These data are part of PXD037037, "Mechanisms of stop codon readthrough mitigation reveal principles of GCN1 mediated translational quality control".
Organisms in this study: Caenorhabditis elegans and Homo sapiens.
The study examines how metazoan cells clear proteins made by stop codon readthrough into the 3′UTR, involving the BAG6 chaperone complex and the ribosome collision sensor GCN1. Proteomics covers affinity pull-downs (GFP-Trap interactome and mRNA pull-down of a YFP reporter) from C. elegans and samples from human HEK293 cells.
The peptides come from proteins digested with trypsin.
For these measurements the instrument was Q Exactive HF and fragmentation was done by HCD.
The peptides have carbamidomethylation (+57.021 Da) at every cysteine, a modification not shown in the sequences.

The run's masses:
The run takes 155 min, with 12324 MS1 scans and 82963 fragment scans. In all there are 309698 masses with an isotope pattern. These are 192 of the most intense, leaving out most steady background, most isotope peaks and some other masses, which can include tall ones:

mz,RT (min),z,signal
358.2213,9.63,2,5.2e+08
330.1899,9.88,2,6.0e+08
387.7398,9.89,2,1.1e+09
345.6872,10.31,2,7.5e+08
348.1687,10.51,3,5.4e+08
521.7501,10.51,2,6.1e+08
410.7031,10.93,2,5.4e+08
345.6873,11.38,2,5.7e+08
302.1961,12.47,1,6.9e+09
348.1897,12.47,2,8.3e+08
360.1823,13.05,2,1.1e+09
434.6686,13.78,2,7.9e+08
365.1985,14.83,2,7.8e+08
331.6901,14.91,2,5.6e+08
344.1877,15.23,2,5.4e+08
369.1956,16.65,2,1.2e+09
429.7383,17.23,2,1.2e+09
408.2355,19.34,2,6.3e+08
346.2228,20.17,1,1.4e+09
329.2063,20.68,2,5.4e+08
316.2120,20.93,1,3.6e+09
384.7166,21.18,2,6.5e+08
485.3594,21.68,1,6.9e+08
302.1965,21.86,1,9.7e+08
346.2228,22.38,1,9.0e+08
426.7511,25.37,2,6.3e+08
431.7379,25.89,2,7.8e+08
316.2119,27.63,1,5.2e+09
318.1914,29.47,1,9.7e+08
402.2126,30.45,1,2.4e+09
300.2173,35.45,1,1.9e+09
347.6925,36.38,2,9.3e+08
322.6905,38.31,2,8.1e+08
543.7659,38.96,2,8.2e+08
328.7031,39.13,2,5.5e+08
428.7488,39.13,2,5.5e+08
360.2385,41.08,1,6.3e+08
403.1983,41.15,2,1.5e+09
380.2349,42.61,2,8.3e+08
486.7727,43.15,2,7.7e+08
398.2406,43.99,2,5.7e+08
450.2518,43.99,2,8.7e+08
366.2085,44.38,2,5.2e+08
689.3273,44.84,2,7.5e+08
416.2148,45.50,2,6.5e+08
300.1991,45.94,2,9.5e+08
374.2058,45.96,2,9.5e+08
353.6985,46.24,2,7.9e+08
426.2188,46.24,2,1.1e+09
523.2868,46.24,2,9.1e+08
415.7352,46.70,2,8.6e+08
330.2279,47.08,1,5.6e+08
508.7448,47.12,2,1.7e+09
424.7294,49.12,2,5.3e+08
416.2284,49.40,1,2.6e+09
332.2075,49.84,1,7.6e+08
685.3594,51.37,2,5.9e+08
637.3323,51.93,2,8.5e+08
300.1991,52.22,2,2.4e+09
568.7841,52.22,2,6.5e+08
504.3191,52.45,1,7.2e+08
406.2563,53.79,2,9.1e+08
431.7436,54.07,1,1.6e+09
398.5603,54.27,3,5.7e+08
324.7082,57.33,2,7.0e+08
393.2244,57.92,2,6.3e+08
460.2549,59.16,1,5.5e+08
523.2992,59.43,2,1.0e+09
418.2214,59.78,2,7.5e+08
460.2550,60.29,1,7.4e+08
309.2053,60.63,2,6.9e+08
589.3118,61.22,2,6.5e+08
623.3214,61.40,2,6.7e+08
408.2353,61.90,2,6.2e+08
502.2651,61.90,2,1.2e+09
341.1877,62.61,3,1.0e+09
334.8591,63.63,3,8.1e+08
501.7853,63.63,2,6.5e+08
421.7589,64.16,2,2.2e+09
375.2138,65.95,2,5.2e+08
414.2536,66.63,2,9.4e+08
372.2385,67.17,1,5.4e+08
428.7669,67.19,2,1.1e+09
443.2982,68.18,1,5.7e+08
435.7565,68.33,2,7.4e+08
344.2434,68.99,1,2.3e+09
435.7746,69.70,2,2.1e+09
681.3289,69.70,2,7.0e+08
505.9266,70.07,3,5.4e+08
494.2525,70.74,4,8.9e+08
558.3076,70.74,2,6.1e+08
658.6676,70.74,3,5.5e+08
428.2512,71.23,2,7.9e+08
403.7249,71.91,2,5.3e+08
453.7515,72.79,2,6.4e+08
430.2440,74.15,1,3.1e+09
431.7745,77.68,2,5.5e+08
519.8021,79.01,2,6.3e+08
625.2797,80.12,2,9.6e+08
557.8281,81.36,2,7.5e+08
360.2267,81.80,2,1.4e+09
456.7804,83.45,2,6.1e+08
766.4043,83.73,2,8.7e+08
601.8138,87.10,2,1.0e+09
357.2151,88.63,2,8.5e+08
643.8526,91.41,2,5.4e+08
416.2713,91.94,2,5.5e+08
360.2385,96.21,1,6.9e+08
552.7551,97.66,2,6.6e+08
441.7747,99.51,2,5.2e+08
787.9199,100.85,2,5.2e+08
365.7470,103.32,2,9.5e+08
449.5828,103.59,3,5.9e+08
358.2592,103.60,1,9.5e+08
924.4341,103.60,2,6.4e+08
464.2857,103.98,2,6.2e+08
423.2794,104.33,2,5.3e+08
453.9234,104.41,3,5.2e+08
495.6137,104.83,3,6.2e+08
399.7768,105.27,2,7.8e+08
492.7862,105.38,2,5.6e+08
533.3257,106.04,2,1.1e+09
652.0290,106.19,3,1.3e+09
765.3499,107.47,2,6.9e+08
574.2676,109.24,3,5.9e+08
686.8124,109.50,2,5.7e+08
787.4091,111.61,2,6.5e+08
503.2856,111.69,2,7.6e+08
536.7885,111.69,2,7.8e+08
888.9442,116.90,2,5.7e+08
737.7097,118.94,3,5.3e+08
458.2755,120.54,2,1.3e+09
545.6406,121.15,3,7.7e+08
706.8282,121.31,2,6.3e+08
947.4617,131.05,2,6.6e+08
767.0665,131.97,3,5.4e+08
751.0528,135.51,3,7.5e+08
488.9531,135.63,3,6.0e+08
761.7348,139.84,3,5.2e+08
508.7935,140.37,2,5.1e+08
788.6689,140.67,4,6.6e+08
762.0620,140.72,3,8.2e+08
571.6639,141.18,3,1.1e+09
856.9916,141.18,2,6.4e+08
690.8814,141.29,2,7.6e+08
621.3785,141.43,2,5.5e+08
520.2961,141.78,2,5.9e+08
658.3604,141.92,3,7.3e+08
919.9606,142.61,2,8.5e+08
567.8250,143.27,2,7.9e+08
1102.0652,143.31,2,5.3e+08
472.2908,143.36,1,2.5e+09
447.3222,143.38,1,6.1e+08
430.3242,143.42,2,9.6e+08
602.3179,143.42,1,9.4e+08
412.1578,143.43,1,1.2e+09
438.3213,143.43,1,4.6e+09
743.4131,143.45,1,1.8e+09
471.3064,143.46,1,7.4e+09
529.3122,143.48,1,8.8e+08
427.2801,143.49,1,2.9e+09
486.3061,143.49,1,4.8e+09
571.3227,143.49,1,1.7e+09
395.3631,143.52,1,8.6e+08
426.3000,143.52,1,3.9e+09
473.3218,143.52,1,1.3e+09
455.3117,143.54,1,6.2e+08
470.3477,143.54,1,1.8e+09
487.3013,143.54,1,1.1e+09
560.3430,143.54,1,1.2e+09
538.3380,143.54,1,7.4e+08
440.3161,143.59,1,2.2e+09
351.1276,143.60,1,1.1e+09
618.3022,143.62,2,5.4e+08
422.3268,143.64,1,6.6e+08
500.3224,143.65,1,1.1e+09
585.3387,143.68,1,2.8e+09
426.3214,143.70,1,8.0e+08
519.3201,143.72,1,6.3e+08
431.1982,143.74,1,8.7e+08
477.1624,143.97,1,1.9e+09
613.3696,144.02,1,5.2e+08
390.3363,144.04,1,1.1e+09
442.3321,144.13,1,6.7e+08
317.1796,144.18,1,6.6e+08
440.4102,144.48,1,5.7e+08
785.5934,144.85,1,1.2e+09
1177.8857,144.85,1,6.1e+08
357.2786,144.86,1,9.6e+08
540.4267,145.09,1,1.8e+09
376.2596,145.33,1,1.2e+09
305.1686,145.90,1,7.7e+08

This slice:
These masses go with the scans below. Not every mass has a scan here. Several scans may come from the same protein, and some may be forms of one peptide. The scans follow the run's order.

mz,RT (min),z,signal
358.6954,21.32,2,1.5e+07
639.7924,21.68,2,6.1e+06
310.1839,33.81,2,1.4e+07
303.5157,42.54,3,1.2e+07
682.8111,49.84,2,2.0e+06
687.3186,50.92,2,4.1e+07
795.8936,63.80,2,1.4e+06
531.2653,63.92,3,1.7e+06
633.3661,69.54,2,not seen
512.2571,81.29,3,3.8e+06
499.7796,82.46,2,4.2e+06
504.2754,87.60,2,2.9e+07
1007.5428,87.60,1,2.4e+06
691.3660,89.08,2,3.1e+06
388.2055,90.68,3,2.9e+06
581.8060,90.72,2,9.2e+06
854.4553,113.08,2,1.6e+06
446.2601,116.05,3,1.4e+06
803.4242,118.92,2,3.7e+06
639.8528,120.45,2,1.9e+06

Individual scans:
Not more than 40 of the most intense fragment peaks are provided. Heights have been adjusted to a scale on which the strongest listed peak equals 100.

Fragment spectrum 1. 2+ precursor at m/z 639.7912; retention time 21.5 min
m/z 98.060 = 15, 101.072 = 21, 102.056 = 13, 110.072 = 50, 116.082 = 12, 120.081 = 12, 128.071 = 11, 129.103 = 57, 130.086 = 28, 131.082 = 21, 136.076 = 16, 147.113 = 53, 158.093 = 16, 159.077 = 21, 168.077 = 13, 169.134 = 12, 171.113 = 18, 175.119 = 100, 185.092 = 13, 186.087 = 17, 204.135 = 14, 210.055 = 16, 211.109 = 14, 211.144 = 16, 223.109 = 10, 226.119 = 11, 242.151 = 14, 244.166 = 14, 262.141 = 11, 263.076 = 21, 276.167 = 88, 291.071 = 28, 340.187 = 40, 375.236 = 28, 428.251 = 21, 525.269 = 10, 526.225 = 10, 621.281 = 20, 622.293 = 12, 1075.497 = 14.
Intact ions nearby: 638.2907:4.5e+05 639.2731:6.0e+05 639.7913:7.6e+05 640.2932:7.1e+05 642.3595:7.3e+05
Candidate peptides: unknown

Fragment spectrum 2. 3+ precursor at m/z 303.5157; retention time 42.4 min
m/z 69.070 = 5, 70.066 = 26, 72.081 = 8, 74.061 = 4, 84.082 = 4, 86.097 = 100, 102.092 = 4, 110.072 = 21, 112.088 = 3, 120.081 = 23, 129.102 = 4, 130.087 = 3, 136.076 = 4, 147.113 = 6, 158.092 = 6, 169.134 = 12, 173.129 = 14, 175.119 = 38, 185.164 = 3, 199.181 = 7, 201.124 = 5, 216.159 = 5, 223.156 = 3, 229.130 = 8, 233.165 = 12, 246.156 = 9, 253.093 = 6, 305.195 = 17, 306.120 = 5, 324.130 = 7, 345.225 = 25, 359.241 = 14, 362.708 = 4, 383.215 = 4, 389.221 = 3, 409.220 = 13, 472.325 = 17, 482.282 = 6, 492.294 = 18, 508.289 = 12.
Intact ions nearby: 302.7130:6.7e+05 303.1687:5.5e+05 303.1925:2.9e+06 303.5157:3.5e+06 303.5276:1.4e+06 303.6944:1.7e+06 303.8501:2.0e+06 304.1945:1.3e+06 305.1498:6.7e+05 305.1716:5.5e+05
Candidate peptides:
#1 LADILAHR, probability 0.40
Source protein: TPR_REGION domain-containing protein (ddl-3, Q9XW00), if the peptide is right
Fragment matches:
m/z 175.119: y1
m/z 383.215: y3
m/z 305.195: y5++
m/z 362.708: y6++
m/z 158.092: y1-NH3
m/z 389.221: y7-H2O++
m/z 86.097: imm. L/I
m/z 110.072: imm. H
m/z 112.088: imm. R-NH3

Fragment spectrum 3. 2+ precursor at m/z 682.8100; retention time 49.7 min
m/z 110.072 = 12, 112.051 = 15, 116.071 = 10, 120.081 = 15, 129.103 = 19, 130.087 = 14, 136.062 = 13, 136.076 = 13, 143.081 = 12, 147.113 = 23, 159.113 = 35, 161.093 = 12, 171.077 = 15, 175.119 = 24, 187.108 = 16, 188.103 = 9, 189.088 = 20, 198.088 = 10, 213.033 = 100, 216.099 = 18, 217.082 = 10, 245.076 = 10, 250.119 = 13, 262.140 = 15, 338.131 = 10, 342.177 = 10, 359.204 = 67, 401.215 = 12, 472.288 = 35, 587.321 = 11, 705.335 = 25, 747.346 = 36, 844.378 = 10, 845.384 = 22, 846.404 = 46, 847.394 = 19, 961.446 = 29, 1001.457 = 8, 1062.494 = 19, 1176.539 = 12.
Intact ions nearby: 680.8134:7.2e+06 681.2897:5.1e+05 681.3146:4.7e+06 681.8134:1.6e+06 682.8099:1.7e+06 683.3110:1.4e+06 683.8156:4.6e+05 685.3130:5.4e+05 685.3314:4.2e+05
Candidate peptides:
#1 STNTDVCDIPSR, probability 0.99
Source protein: Tubulin beta chain (tbb-6, G5EF01)
Fragment matches:
m/z 175.119: y1
m/z 359.204: y3
m/z 472.288: y4
m/z 587.321: y5
m/z 747.346: y6
m/z 846.404: y7
m/z 961.446: y8
m/z 1062.494: y9
m/z 1176.539: y10
m/z 189.088: b2
m/z 342.177: y3-NH3
m/z 171.077: b2-H2O
m/z 161.093: a2
m/z 188.103: internal TN-CO
m/z 198.088: internal TN-H2O
m/z 216.099: internal TN
m/z 217.082: internal TD

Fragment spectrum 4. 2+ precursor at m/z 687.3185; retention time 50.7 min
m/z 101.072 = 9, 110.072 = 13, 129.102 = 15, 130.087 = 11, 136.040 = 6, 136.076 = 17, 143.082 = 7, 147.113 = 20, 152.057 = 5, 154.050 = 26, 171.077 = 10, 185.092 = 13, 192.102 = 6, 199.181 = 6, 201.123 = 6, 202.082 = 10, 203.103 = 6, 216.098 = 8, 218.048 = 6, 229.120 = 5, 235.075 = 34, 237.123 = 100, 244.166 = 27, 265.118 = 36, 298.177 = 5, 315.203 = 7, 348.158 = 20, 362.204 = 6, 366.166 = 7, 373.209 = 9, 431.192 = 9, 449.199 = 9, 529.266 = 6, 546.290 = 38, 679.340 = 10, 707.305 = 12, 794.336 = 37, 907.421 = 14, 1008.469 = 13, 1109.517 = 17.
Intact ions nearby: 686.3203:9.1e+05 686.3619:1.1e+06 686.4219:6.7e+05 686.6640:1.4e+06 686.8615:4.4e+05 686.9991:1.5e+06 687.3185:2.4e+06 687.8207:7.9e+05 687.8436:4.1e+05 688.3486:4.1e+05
Candidate peptides: no peptide assigned

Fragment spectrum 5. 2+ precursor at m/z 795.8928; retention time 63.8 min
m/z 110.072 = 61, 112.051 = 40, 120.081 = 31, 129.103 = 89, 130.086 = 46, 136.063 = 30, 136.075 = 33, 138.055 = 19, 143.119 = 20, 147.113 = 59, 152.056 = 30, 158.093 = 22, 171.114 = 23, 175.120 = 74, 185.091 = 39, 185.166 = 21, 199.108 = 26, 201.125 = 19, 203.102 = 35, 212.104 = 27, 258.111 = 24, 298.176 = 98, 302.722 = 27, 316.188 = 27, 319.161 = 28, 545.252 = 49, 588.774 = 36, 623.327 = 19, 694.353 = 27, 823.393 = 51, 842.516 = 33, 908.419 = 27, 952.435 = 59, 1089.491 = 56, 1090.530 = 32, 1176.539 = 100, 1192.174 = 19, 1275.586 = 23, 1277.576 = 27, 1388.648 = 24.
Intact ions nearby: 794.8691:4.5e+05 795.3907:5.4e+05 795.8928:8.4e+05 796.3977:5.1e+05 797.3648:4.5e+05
Candidate peptides:
#1 TTIVSHEEAEATFR, probability 0.99
Source protein: TNFR-Cys domain-containing protein (CELE_T02C5.1, H2L0K1)
Fragment matches:
m/z 175.120: y1
m/z 623.327: y5
m/z 694.353: y6
m/z 823.393: y7
m/z 952.435: y8
m/z 1089.491: y9
m/z 545.252: y9++
m/z 1176.539: y10
m/z 588.774: y10++
m/z 1275.586: y11
m/z 203.102: b2
m/z 316.188: b3
m/z 158.093: y1-NH3
m/z 185.091: b2-H2O
m/z 298.176: b3-H2O
m/z 110.072: imm. H
m/z 120.081: imm. F

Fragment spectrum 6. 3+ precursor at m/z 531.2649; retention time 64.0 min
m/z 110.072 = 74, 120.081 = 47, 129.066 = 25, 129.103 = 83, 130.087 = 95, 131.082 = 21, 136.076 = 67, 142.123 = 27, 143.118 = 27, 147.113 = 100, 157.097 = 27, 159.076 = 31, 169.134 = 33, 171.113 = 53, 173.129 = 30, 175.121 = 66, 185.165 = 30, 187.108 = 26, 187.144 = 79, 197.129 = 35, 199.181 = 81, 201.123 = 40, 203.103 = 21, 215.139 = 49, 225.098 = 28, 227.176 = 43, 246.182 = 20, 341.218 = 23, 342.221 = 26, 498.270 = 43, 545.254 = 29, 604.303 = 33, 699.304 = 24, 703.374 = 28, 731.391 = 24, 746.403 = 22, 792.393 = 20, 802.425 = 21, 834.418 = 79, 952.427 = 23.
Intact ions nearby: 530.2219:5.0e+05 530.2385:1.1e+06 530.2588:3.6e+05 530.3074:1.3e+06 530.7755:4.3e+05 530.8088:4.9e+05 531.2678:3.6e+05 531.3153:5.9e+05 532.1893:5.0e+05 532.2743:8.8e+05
Candidate peptides:
#1 TTIVSHEEAEATFR isolated at M+1, probability 0.45
Source protein: TNFR-Cys domain-containing protein (CELE_T02C5.1, H2L0K1), if the peptide is right
Fragment matches:
m/z 175.121: y1
m/z 952.427: y8
m/z 545.254: y9++
m/z 203.103: b2
m/z 110.072: imm. H
m/z 120.081: imm. F

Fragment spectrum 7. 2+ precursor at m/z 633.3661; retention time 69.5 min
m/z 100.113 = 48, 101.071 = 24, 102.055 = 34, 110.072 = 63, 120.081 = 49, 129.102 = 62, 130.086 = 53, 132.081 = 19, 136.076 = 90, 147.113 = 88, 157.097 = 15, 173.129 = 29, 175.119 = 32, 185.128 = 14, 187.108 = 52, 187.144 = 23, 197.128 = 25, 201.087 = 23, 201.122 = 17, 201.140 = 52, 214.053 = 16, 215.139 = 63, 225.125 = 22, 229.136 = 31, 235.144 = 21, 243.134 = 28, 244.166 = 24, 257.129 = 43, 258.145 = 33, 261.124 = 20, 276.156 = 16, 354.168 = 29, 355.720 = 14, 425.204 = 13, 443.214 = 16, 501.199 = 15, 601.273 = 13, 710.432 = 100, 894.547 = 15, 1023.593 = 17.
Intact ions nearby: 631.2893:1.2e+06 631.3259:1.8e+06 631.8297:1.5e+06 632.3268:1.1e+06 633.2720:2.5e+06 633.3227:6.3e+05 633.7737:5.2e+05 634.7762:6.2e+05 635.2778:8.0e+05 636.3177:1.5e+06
Candidate peptides:
#1 EIEALPNPVRK, probability 0.90
Source protein: TNFR-Cys domain-containing protein (CELE_T02C5.1, H2L0K1)
Fragment matches:
m/z 147.113: y1
m/z 710.432: y6
m/z 355.720: y6++
m/z 894.547: y8
m/z 1023.593: y9
m/z 243.134: b2
m/z 443.214: b4
m/z 129.102: y1-H2O
m/z 130.086: y1-NH3
m/z 225.125: b2-H2O
m/z 354.168: b3-H2O
m/z 425.204: b4-H2O
m/z 102.055: a1
m/z 215.139: a2

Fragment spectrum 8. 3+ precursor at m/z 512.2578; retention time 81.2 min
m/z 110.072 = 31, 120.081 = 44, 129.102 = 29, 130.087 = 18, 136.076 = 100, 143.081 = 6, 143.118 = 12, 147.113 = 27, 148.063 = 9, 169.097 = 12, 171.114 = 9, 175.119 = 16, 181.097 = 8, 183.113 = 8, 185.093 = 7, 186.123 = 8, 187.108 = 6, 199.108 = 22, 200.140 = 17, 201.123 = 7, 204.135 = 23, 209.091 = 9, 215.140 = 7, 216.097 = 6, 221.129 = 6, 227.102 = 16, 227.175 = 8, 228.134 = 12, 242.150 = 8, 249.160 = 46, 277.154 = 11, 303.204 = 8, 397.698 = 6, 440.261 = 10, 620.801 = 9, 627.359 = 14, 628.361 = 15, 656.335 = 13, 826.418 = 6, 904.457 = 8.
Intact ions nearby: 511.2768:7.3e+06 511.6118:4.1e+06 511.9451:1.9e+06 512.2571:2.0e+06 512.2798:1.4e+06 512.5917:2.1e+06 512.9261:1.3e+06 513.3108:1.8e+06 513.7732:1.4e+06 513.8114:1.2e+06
Candidate peptides:
#1 YLQPETFTDHVGK, probability 0.99
Source protein: Mediator of RNA polymerase II transcription subunit 17 (mdt-17, Q9NAL4)
Fragment matches:
m/z 147.113: y1
m/z 204.135: y2
m/z 303.204: y3
m/z 440.261: y4
m/z 656.335: y6
m/z 904.457: y8
m/z 277.154: b2
m/z 129.102: y1-H2O
m/z 130.087: y1-NH3
m/z 186.123: y2-H2O
m/z 187.108: y2-NH3
m/z 620.801: y11-H2O++
m/z 249.160: a2
m/z 199.108: internal PE-CO
m/z 209.091: internal PE-H2O
m/z 227.102: internal PE
m/z 242.150: internal LQ
m/z 110.072: imm. H
m/z 120.081: imm. F
m/z 136.076: imm. Y

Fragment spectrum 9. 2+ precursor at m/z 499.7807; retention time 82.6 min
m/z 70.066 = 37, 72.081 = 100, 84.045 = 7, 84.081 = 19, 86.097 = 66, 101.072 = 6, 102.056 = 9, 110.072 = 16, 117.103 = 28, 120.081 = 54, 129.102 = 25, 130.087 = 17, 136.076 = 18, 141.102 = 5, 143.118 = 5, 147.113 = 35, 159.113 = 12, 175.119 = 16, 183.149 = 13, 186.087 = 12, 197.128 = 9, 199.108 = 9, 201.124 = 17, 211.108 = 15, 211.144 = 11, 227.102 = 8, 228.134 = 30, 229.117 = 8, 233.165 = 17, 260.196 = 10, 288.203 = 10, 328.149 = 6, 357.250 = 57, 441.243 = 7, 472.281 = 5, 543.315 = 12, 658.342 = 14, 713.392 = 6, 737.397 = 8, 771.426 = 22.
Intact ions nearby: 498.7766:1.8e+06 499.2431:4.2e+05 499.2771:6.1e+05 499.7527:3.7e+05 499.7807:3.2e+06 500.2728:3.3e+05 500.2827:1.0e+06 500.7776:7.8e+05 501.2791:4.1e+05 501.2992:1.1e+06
Candidate peptides:
#1 VQLDADPLK, probability 0.99
Source protein: TPR_REGION domain-containing protein (ddl-3, Q9XW00)
Fragment matches:
m/z 147.113: y1
m/z 260.196: y2
m/z 357.250: y3
m/z 472.281: y4
m/z 543.315: y5
m/z 658.342: y6
m/z 771.426: y7
m/z 228.134: b2
m/z 129.102: y1-H2O
m/z 130.087: y1-NH3
m/z 441.243: y8-H2O++
m/z 211.108: b2-NH3
m/z 183.149: internal PL-CO
m/z 201.124: internal LD-CO
m/z 211.144: internal PL
m/z 229.117: internal LD
m/z 70.066: imm. P
m/z 72.081: imm. V
m/z 84.045: imm. Q-NH3
m/z 84.081: imm. K-NH3
m/z 86.097: imm. L/I
m/z 101.072: imm. Q

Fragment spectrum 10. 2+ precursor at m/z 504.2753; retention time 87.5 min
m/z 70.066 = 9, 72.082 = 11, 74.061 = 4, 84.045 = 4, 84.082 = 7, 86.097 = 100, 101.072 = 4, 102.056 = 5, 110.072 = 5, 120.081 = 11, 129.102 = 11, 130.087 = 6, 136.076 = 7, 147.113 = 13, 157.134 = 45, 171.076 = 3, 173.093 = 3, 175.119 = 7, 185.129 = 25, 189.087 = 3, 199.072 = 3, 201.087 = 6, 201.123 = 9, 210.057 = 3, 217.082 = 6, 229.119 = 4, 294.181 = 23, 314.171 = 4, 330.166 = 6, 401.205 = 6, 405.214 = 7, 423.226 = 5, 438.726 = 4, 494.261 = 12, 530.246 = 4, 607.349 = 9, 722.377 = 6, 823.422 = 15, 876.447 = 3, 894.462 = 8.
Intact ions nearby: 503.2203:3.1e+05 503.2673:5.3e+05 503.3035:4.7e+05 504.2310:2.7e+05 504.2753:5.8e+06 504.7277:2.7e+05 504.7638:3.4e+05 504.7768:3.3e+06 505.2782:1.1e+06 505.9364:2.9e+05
Candidate peptides:
#1 LATDIAEFK, probability 0.99
Source protein: IST1 homolog (istr-1, G5ECX8)
Fragment matches:
m/z 147.113: y1
m/z 294.181: y2
m/z 423.226: y3
m/z 494.261: y4
m/z 607.349: y5
m/z 722.377: y6
m/z 823.422: y7
m/z 894.462: y8
m/z 185.129: b2
m/z 401.205: b4
m/z 129.102: y1-H2O
m/z 130.087: y1-NH3
m/z 405.214: y3-H2O
m/z 876.447: y8-H2O
m/z 438.726: y8-H2O++
m/z 157.134: a2
m/z 173.093: internal AT
m/z 189.087: internal TD-CO
m/z 199.072: internal TD-H2O
m/z 201.087: internal AE
m/z 201.123: internal DI-CO
m/z 217.082: internal TD
m/z 229.119: internal DI
m/z 314.171: internal IAE
m/z 330.166: internal TDI
m/z 74.061: imm. T
m/z 84.045: imm. E-H2O
m/z 84.082: imm. K-NH3
m/z 86.097: imm. L/I
m/z 102.056: imm. E
m/z 120.081: imm. F

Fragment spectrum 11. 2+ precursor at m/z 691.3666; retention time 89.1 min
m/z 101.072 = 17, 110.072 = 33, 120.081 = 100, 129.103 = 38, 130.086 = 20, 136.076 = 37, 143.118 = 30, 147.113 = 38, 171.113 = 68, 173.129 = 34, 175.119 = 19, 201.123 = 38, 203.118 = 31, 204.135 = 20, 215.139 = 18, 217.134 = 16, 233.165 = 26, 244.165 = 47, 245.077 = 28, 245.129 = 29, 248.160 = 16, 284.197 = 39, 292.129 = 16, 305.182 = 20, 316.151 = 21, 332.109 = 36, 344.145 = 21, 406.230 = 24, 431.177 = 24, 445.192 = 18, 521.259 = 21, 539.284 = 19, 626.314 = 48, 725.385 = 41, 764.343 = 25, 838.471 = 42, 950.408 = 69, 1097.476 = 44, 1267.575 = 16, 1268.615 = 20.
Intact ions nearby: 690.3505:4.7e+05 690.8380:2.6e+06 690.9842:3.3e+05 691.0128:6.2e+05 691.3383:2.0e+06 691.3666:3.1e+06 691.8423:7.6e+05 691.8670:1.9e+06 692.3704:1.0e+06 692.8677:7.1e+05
Candidate peptides:
#1 ISDEVLVSYQTK, probability 0.99
Source protein: TNFR-Cys domain-containing protein (CELE_T02C5.1, H2L0K1)
Fragment matches:
m/z 147.113: y1
m/z 248.160: y2
m/z 539.284: y4
m/z 626.314: y5
m/z 725.385: y6
m/z 838.471: y7
m/z 201.123: b2
m/z 316.151: b3
m/z 445.192: b4
m/z 129.103: y1-H2O
m/z 130.086: y1-NH3
m/z 173.129: a2
m/z 332.109: internal SDE
m/z 344.145: internal DEV
m/z 431.177: internal SDEV
m/z 101.072: imm. Q
m/z 136.076: imm. Y
Probable co-eluting peptide: IGLFGENEDTTGK, charge 2, m/z 690.84; its peaks: b2 171.113, y2 204.135, b3 284.197, y3 305.182, y4 406.230, y5 521.259, y7 764.343, y9 950.408, y10 1097.476, y12 1267.575

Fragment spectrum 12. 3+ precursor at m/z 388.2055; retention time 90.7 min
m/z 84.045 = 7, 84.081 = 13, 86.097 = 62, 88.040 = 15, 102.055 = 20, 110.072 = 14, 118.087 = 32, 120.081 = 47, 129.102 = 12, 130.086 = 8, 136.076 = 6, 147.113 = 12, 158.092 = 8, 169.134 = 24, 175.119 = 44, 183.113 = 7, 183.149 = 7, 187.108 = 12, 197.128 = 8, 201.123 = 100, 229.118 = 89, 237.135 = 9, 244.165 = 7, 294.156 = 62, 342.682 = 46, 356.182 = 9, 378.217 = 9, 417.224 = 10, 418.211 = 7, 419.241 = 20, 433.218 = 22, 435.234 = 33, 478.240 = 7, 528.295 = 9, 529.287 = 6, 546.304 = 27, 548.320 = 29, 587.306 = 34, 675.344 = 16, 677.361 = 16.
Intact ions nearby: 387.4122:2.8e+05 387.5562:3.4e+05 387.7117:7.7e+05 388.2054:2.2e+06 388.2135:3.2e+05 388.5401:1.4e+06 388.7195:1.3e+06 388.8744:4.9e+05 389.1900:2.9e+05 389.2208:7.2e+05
Candidate peptides:
#1 HVHVNPVFDV, probability 0.90
Source protein: TNFR-Cys domain-containing protein (CELE_T02C5.1, H2L0K1)
Fragment matches:
m/z 118.087: y1
m/z 237.135: b2
m/z 587.306: b5
m/z 294.156: b5++
m/z 342.682: b6++
m/z 356.182: b3-H2O
m/z 88.040: imm. D
m/z 110.072: imm. H
m/z 120.081: imm. F

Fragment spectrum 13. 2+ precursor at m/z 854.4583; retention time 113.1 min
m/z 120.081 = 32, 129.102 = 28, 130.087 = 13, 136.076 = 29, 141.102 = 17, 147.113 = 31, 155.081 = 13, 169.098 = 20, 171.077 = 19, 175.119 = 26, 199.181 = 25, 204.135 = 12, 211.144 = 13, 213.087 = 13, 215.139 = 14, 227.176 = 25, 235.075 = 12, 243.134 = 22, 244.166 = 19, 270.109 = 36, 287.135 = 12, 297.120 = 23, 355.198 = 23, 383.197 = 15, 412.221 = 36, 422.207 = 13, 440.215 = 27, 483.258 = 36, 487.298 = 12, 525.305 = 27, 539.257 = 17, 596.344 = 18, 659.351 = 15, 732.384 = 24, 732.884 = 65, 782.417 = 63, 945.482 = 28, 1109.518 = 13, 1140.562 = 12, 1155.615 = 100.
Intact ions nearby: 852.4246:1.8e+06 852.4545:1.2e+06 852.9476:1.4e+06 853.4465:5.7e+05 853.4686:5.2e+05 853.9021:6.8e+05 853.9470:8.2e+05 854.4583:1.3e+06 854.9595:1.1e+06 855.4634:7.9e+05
Candidate peptides:
#1 IGPN(deam)GLPIYPGQQQPK, probability 0.85
Source protein: IST1 homolog (istr-1, G5ECX8)
Fragment matches:
m/z 147.113: y1
m/z 244.166: y2
m/z 782.417: y7
m/z 945.482: y8
m/z 1155.615: y10
m/z 383.197: b4
m/z 440.215: b5
m/z 129.102: y1-H2O
m/z 130.087: y1-NH3
m/z 355.198: y3-NH3
m/z 483.258: y4-NH3
m/z 422.207: b5-H2O
m/z 412.221: a5
m/z 270.109: internal GPN(deam)
m/z 539.257: internal PGQQQ
m/z 136.076: imm. Y

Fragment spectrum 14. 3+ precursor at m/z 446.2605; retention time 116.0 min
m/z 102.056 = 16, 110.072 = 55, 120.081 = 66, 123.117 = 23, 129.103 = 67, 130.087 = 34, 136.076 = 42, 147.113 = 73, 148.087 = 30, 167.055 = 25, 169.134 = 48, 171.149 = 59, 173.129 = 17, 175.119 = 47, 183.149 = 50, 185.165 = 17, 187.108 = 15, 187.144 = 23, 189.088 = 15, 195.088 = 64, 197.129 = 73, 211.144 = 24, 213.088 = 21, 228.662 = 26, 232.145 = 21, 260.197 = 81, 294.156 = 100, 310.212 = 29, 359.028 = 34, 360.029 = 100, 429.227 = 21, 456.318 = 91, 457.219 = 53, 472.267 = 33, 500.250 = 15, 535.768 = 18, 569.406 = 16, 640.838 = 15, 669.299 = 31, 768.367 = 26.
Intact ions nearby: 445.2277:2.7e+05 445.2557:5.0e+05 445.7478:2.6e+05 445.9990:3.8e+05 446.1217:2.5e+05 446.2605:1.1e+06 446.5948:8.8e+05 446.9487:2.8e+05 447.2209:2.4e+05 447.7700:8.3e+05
Candidate peptides:
#1 GHVYPDVLPVLK, probability 0.99
Source protein: Enolase-phosphatase E1 (F58H1.3, Q21012)
Fragment matches:
m/z 147.113: y1
m/z 260.197: y2
m/z 456.318: y4
m/z 228.662: y4++
m/z 569.406: y5
m/z 195.088: b2
m/z 294.156: b3
m/z 457.219: b4
m/z 669.299: b6
m/z 768.367: b7
m/z 129.103: y1-H2O
m/z 130.087: y1-NH3
m/z 429.227: a4
m/z 169.134: internal PV-CO
m/z 183.149: internal LP-CO
m/z 197.129: internal PV
m/z 211.144: internal LP
m/z 213.088: internal PD
m/z 310.212: internal VLP
m/z 110.072: imm. H
m/z 136.076: imm. Y

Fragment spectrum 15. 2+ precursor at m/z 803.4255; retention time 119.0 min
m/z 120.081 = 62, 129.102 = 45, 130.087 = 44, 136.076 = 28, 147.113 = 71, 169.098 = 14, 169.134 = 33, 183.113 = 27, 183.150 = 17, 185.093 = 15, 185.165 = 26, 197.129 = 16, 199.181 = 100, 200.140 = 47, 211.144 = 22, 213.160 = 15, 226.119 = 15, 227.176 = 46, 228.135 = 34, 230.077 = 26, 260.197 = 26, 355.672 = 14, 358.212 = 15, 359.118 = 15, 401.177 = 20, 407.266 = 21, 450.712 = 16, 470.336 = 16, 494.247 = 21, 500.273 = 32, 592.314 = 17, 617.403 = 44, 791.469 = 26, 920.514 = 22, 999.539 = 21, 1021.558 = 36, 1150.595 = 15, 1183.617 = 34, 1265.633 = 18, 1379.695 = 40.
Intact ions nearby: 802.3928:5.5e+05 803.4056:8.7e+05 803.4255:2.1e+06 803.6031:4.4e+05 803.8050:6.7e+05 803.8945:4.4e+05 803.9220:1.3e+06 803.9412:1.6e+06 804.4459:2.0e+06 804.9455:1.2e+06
Candidate peptides:
#1 ILNDETESSPLFIK, probability 0.99
Source protein: TNFR-Cys domain-containing protein (CELE_T02C5.1, H2L0K1)
Fragment matches:
m/z 147.113: y1
m/z 260.197: y2
m/z 407.266: y3
m/z 617.403: y5
m/z 791.469: y7
m/z 920.514: y8
m/z 1021.558: y9
m/z 1150.595: y10
m/z 1265.633: y11
m/z 227.176: b2
m/z 129.102: y1-H2O
m/z 130.087: y1-NH3
m/z 199.181: a2
m/z 183.150: internal PL-CO
m/z 185.093: internal SP
m/z 200.140: internal LN-CO
m/z 211.144: internal PL
m/z 228.135: internal LN
m/z 230.077: internal ND
m/z 358.212: internal PLF
m/z 359.118: internal NDE
m/z 120.081: imm. F

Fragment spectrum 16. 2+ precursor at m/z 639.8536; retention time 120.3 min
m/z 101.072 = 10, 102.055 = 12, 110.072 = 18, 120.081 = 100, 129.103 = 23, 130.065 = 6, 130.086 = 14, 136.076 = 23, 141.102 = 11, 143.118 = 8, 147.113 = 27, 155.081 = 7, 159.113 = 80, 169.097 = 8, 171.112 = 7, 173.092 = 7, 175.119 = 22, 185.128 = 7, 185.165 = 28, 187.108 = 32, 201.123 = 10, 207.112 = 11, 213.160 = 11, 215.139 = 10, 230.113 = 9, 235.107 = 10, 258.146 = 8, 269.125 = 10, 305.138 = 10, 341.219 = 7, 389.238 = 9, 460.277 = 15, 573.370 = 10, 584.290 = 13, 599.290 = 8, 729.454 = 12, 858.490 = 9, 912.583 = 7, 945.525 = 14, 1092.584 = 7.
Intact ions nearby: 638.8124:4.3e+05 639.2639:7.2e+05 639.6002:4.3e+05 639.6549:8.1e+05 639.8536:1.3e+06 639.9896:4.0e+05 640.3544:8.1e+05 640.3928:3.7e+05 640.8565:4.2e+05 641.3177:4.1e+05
Candidate peptides:
#1 SVFSEGVIAIEK, probability 0.99
Source protein: DNA-directed RNA polymerases I and III subunit RPAC1 (rpac-40, Q9UAY9)
Fragment matches:
m/z 147.113: y1
m/z 389.238: y3
m/z 460.277: y4
m/z 573.370: y5
m/z 729.454: y7
m/z 858.490: y8
m/z 945.525: y9
m/z 1092.584: y10
m/z 187.108: b2
m/z 129.103: y1-H2O
m/z 130.086: y1-NH3
m/z 258.146: y2-H2O
m/z 169.097: b2-H2O
m/z 159.113: a2
m/z 185.128: internal IA
m/z 185.165: internal VI-CO
m/z 207.112: internal FS-CO
m/z 213.160: internal VI
m/z 235.107: internal FS
m/z 341.219: internal GVIA
m/z 102.055: imm. E
m/z 120.081: imm. F

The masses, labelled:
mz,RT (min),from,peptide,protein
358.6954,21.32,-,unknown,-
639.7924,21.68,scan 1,unknown,-
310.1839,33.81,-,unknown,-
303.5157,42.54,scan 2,LADILAHR (only a guess),"ddl-3, if the peptide is right"
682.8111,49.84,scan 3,STNTDVCDIPSR,tbb-6
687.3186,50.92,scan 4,unknown,-
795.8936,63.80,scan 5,TTIVSHEEAEATFR,TNFR-Cys domain-containing protein (H2L0K1)
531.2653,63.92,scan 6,TTIVSHEEAEATFR isolated at M+1 (only a guess),"TNFR-Cys domain-containing protein (H2L0K1), if the peptide is right"
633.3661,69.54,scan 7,EIEALPNPVRK,TNFR-Cys domain-containing protein (H2L0K1)
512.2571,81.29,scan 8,YLQPETFTDHVGK,mdt-17
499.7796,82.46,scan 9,VQLDADPLK,ddl-3
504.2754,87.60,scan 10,LATDIAEFK,istr-1
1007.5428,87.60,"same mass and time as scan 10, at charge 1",LATDIAEFK,istr-1
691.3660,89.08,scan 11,ISDEVLVSYQTK,TNFR-Cys domain-containing protein (H2L0K1)
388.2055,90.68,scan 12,HVHVNPVFDV,TNFR-Cys domain-containing protein (H2L0K1)
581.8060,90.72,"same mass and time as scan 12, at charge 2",HVHVNPVFDV,TNFR-Cys domain-containing protein (H2L0K1)
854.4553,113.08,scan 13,IGPN(deam)GLPIYPGQQQPK,istr-1
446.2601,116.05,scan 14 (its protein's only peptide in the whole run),GHVYPDVLPVLK,F58H1.3 (rests on one peptide)
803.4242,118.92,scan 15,ILNDETESSPLFIK,TNFR-Cys domain-containing protein (H2L0K1)
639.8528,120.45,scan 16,SVFSEGVIAIEK,rpac-40

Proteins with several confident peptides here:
- Scans 5, 7, 11, 12 and 15: 5 peptides of TNFR-Cys domain-containing protein (CELE_T02C5.1, H2L0K1). These scans cover residues 77-88, 221-245, 304-317 and 383-392 of its 392 residues. Scan 6 may belong here too.
- Scans 10 and 13: 2 peptides of IST1 homolog (istr-1, G5ECX8). These scans cover residues 111-119 and 338-353 of its 445 residues.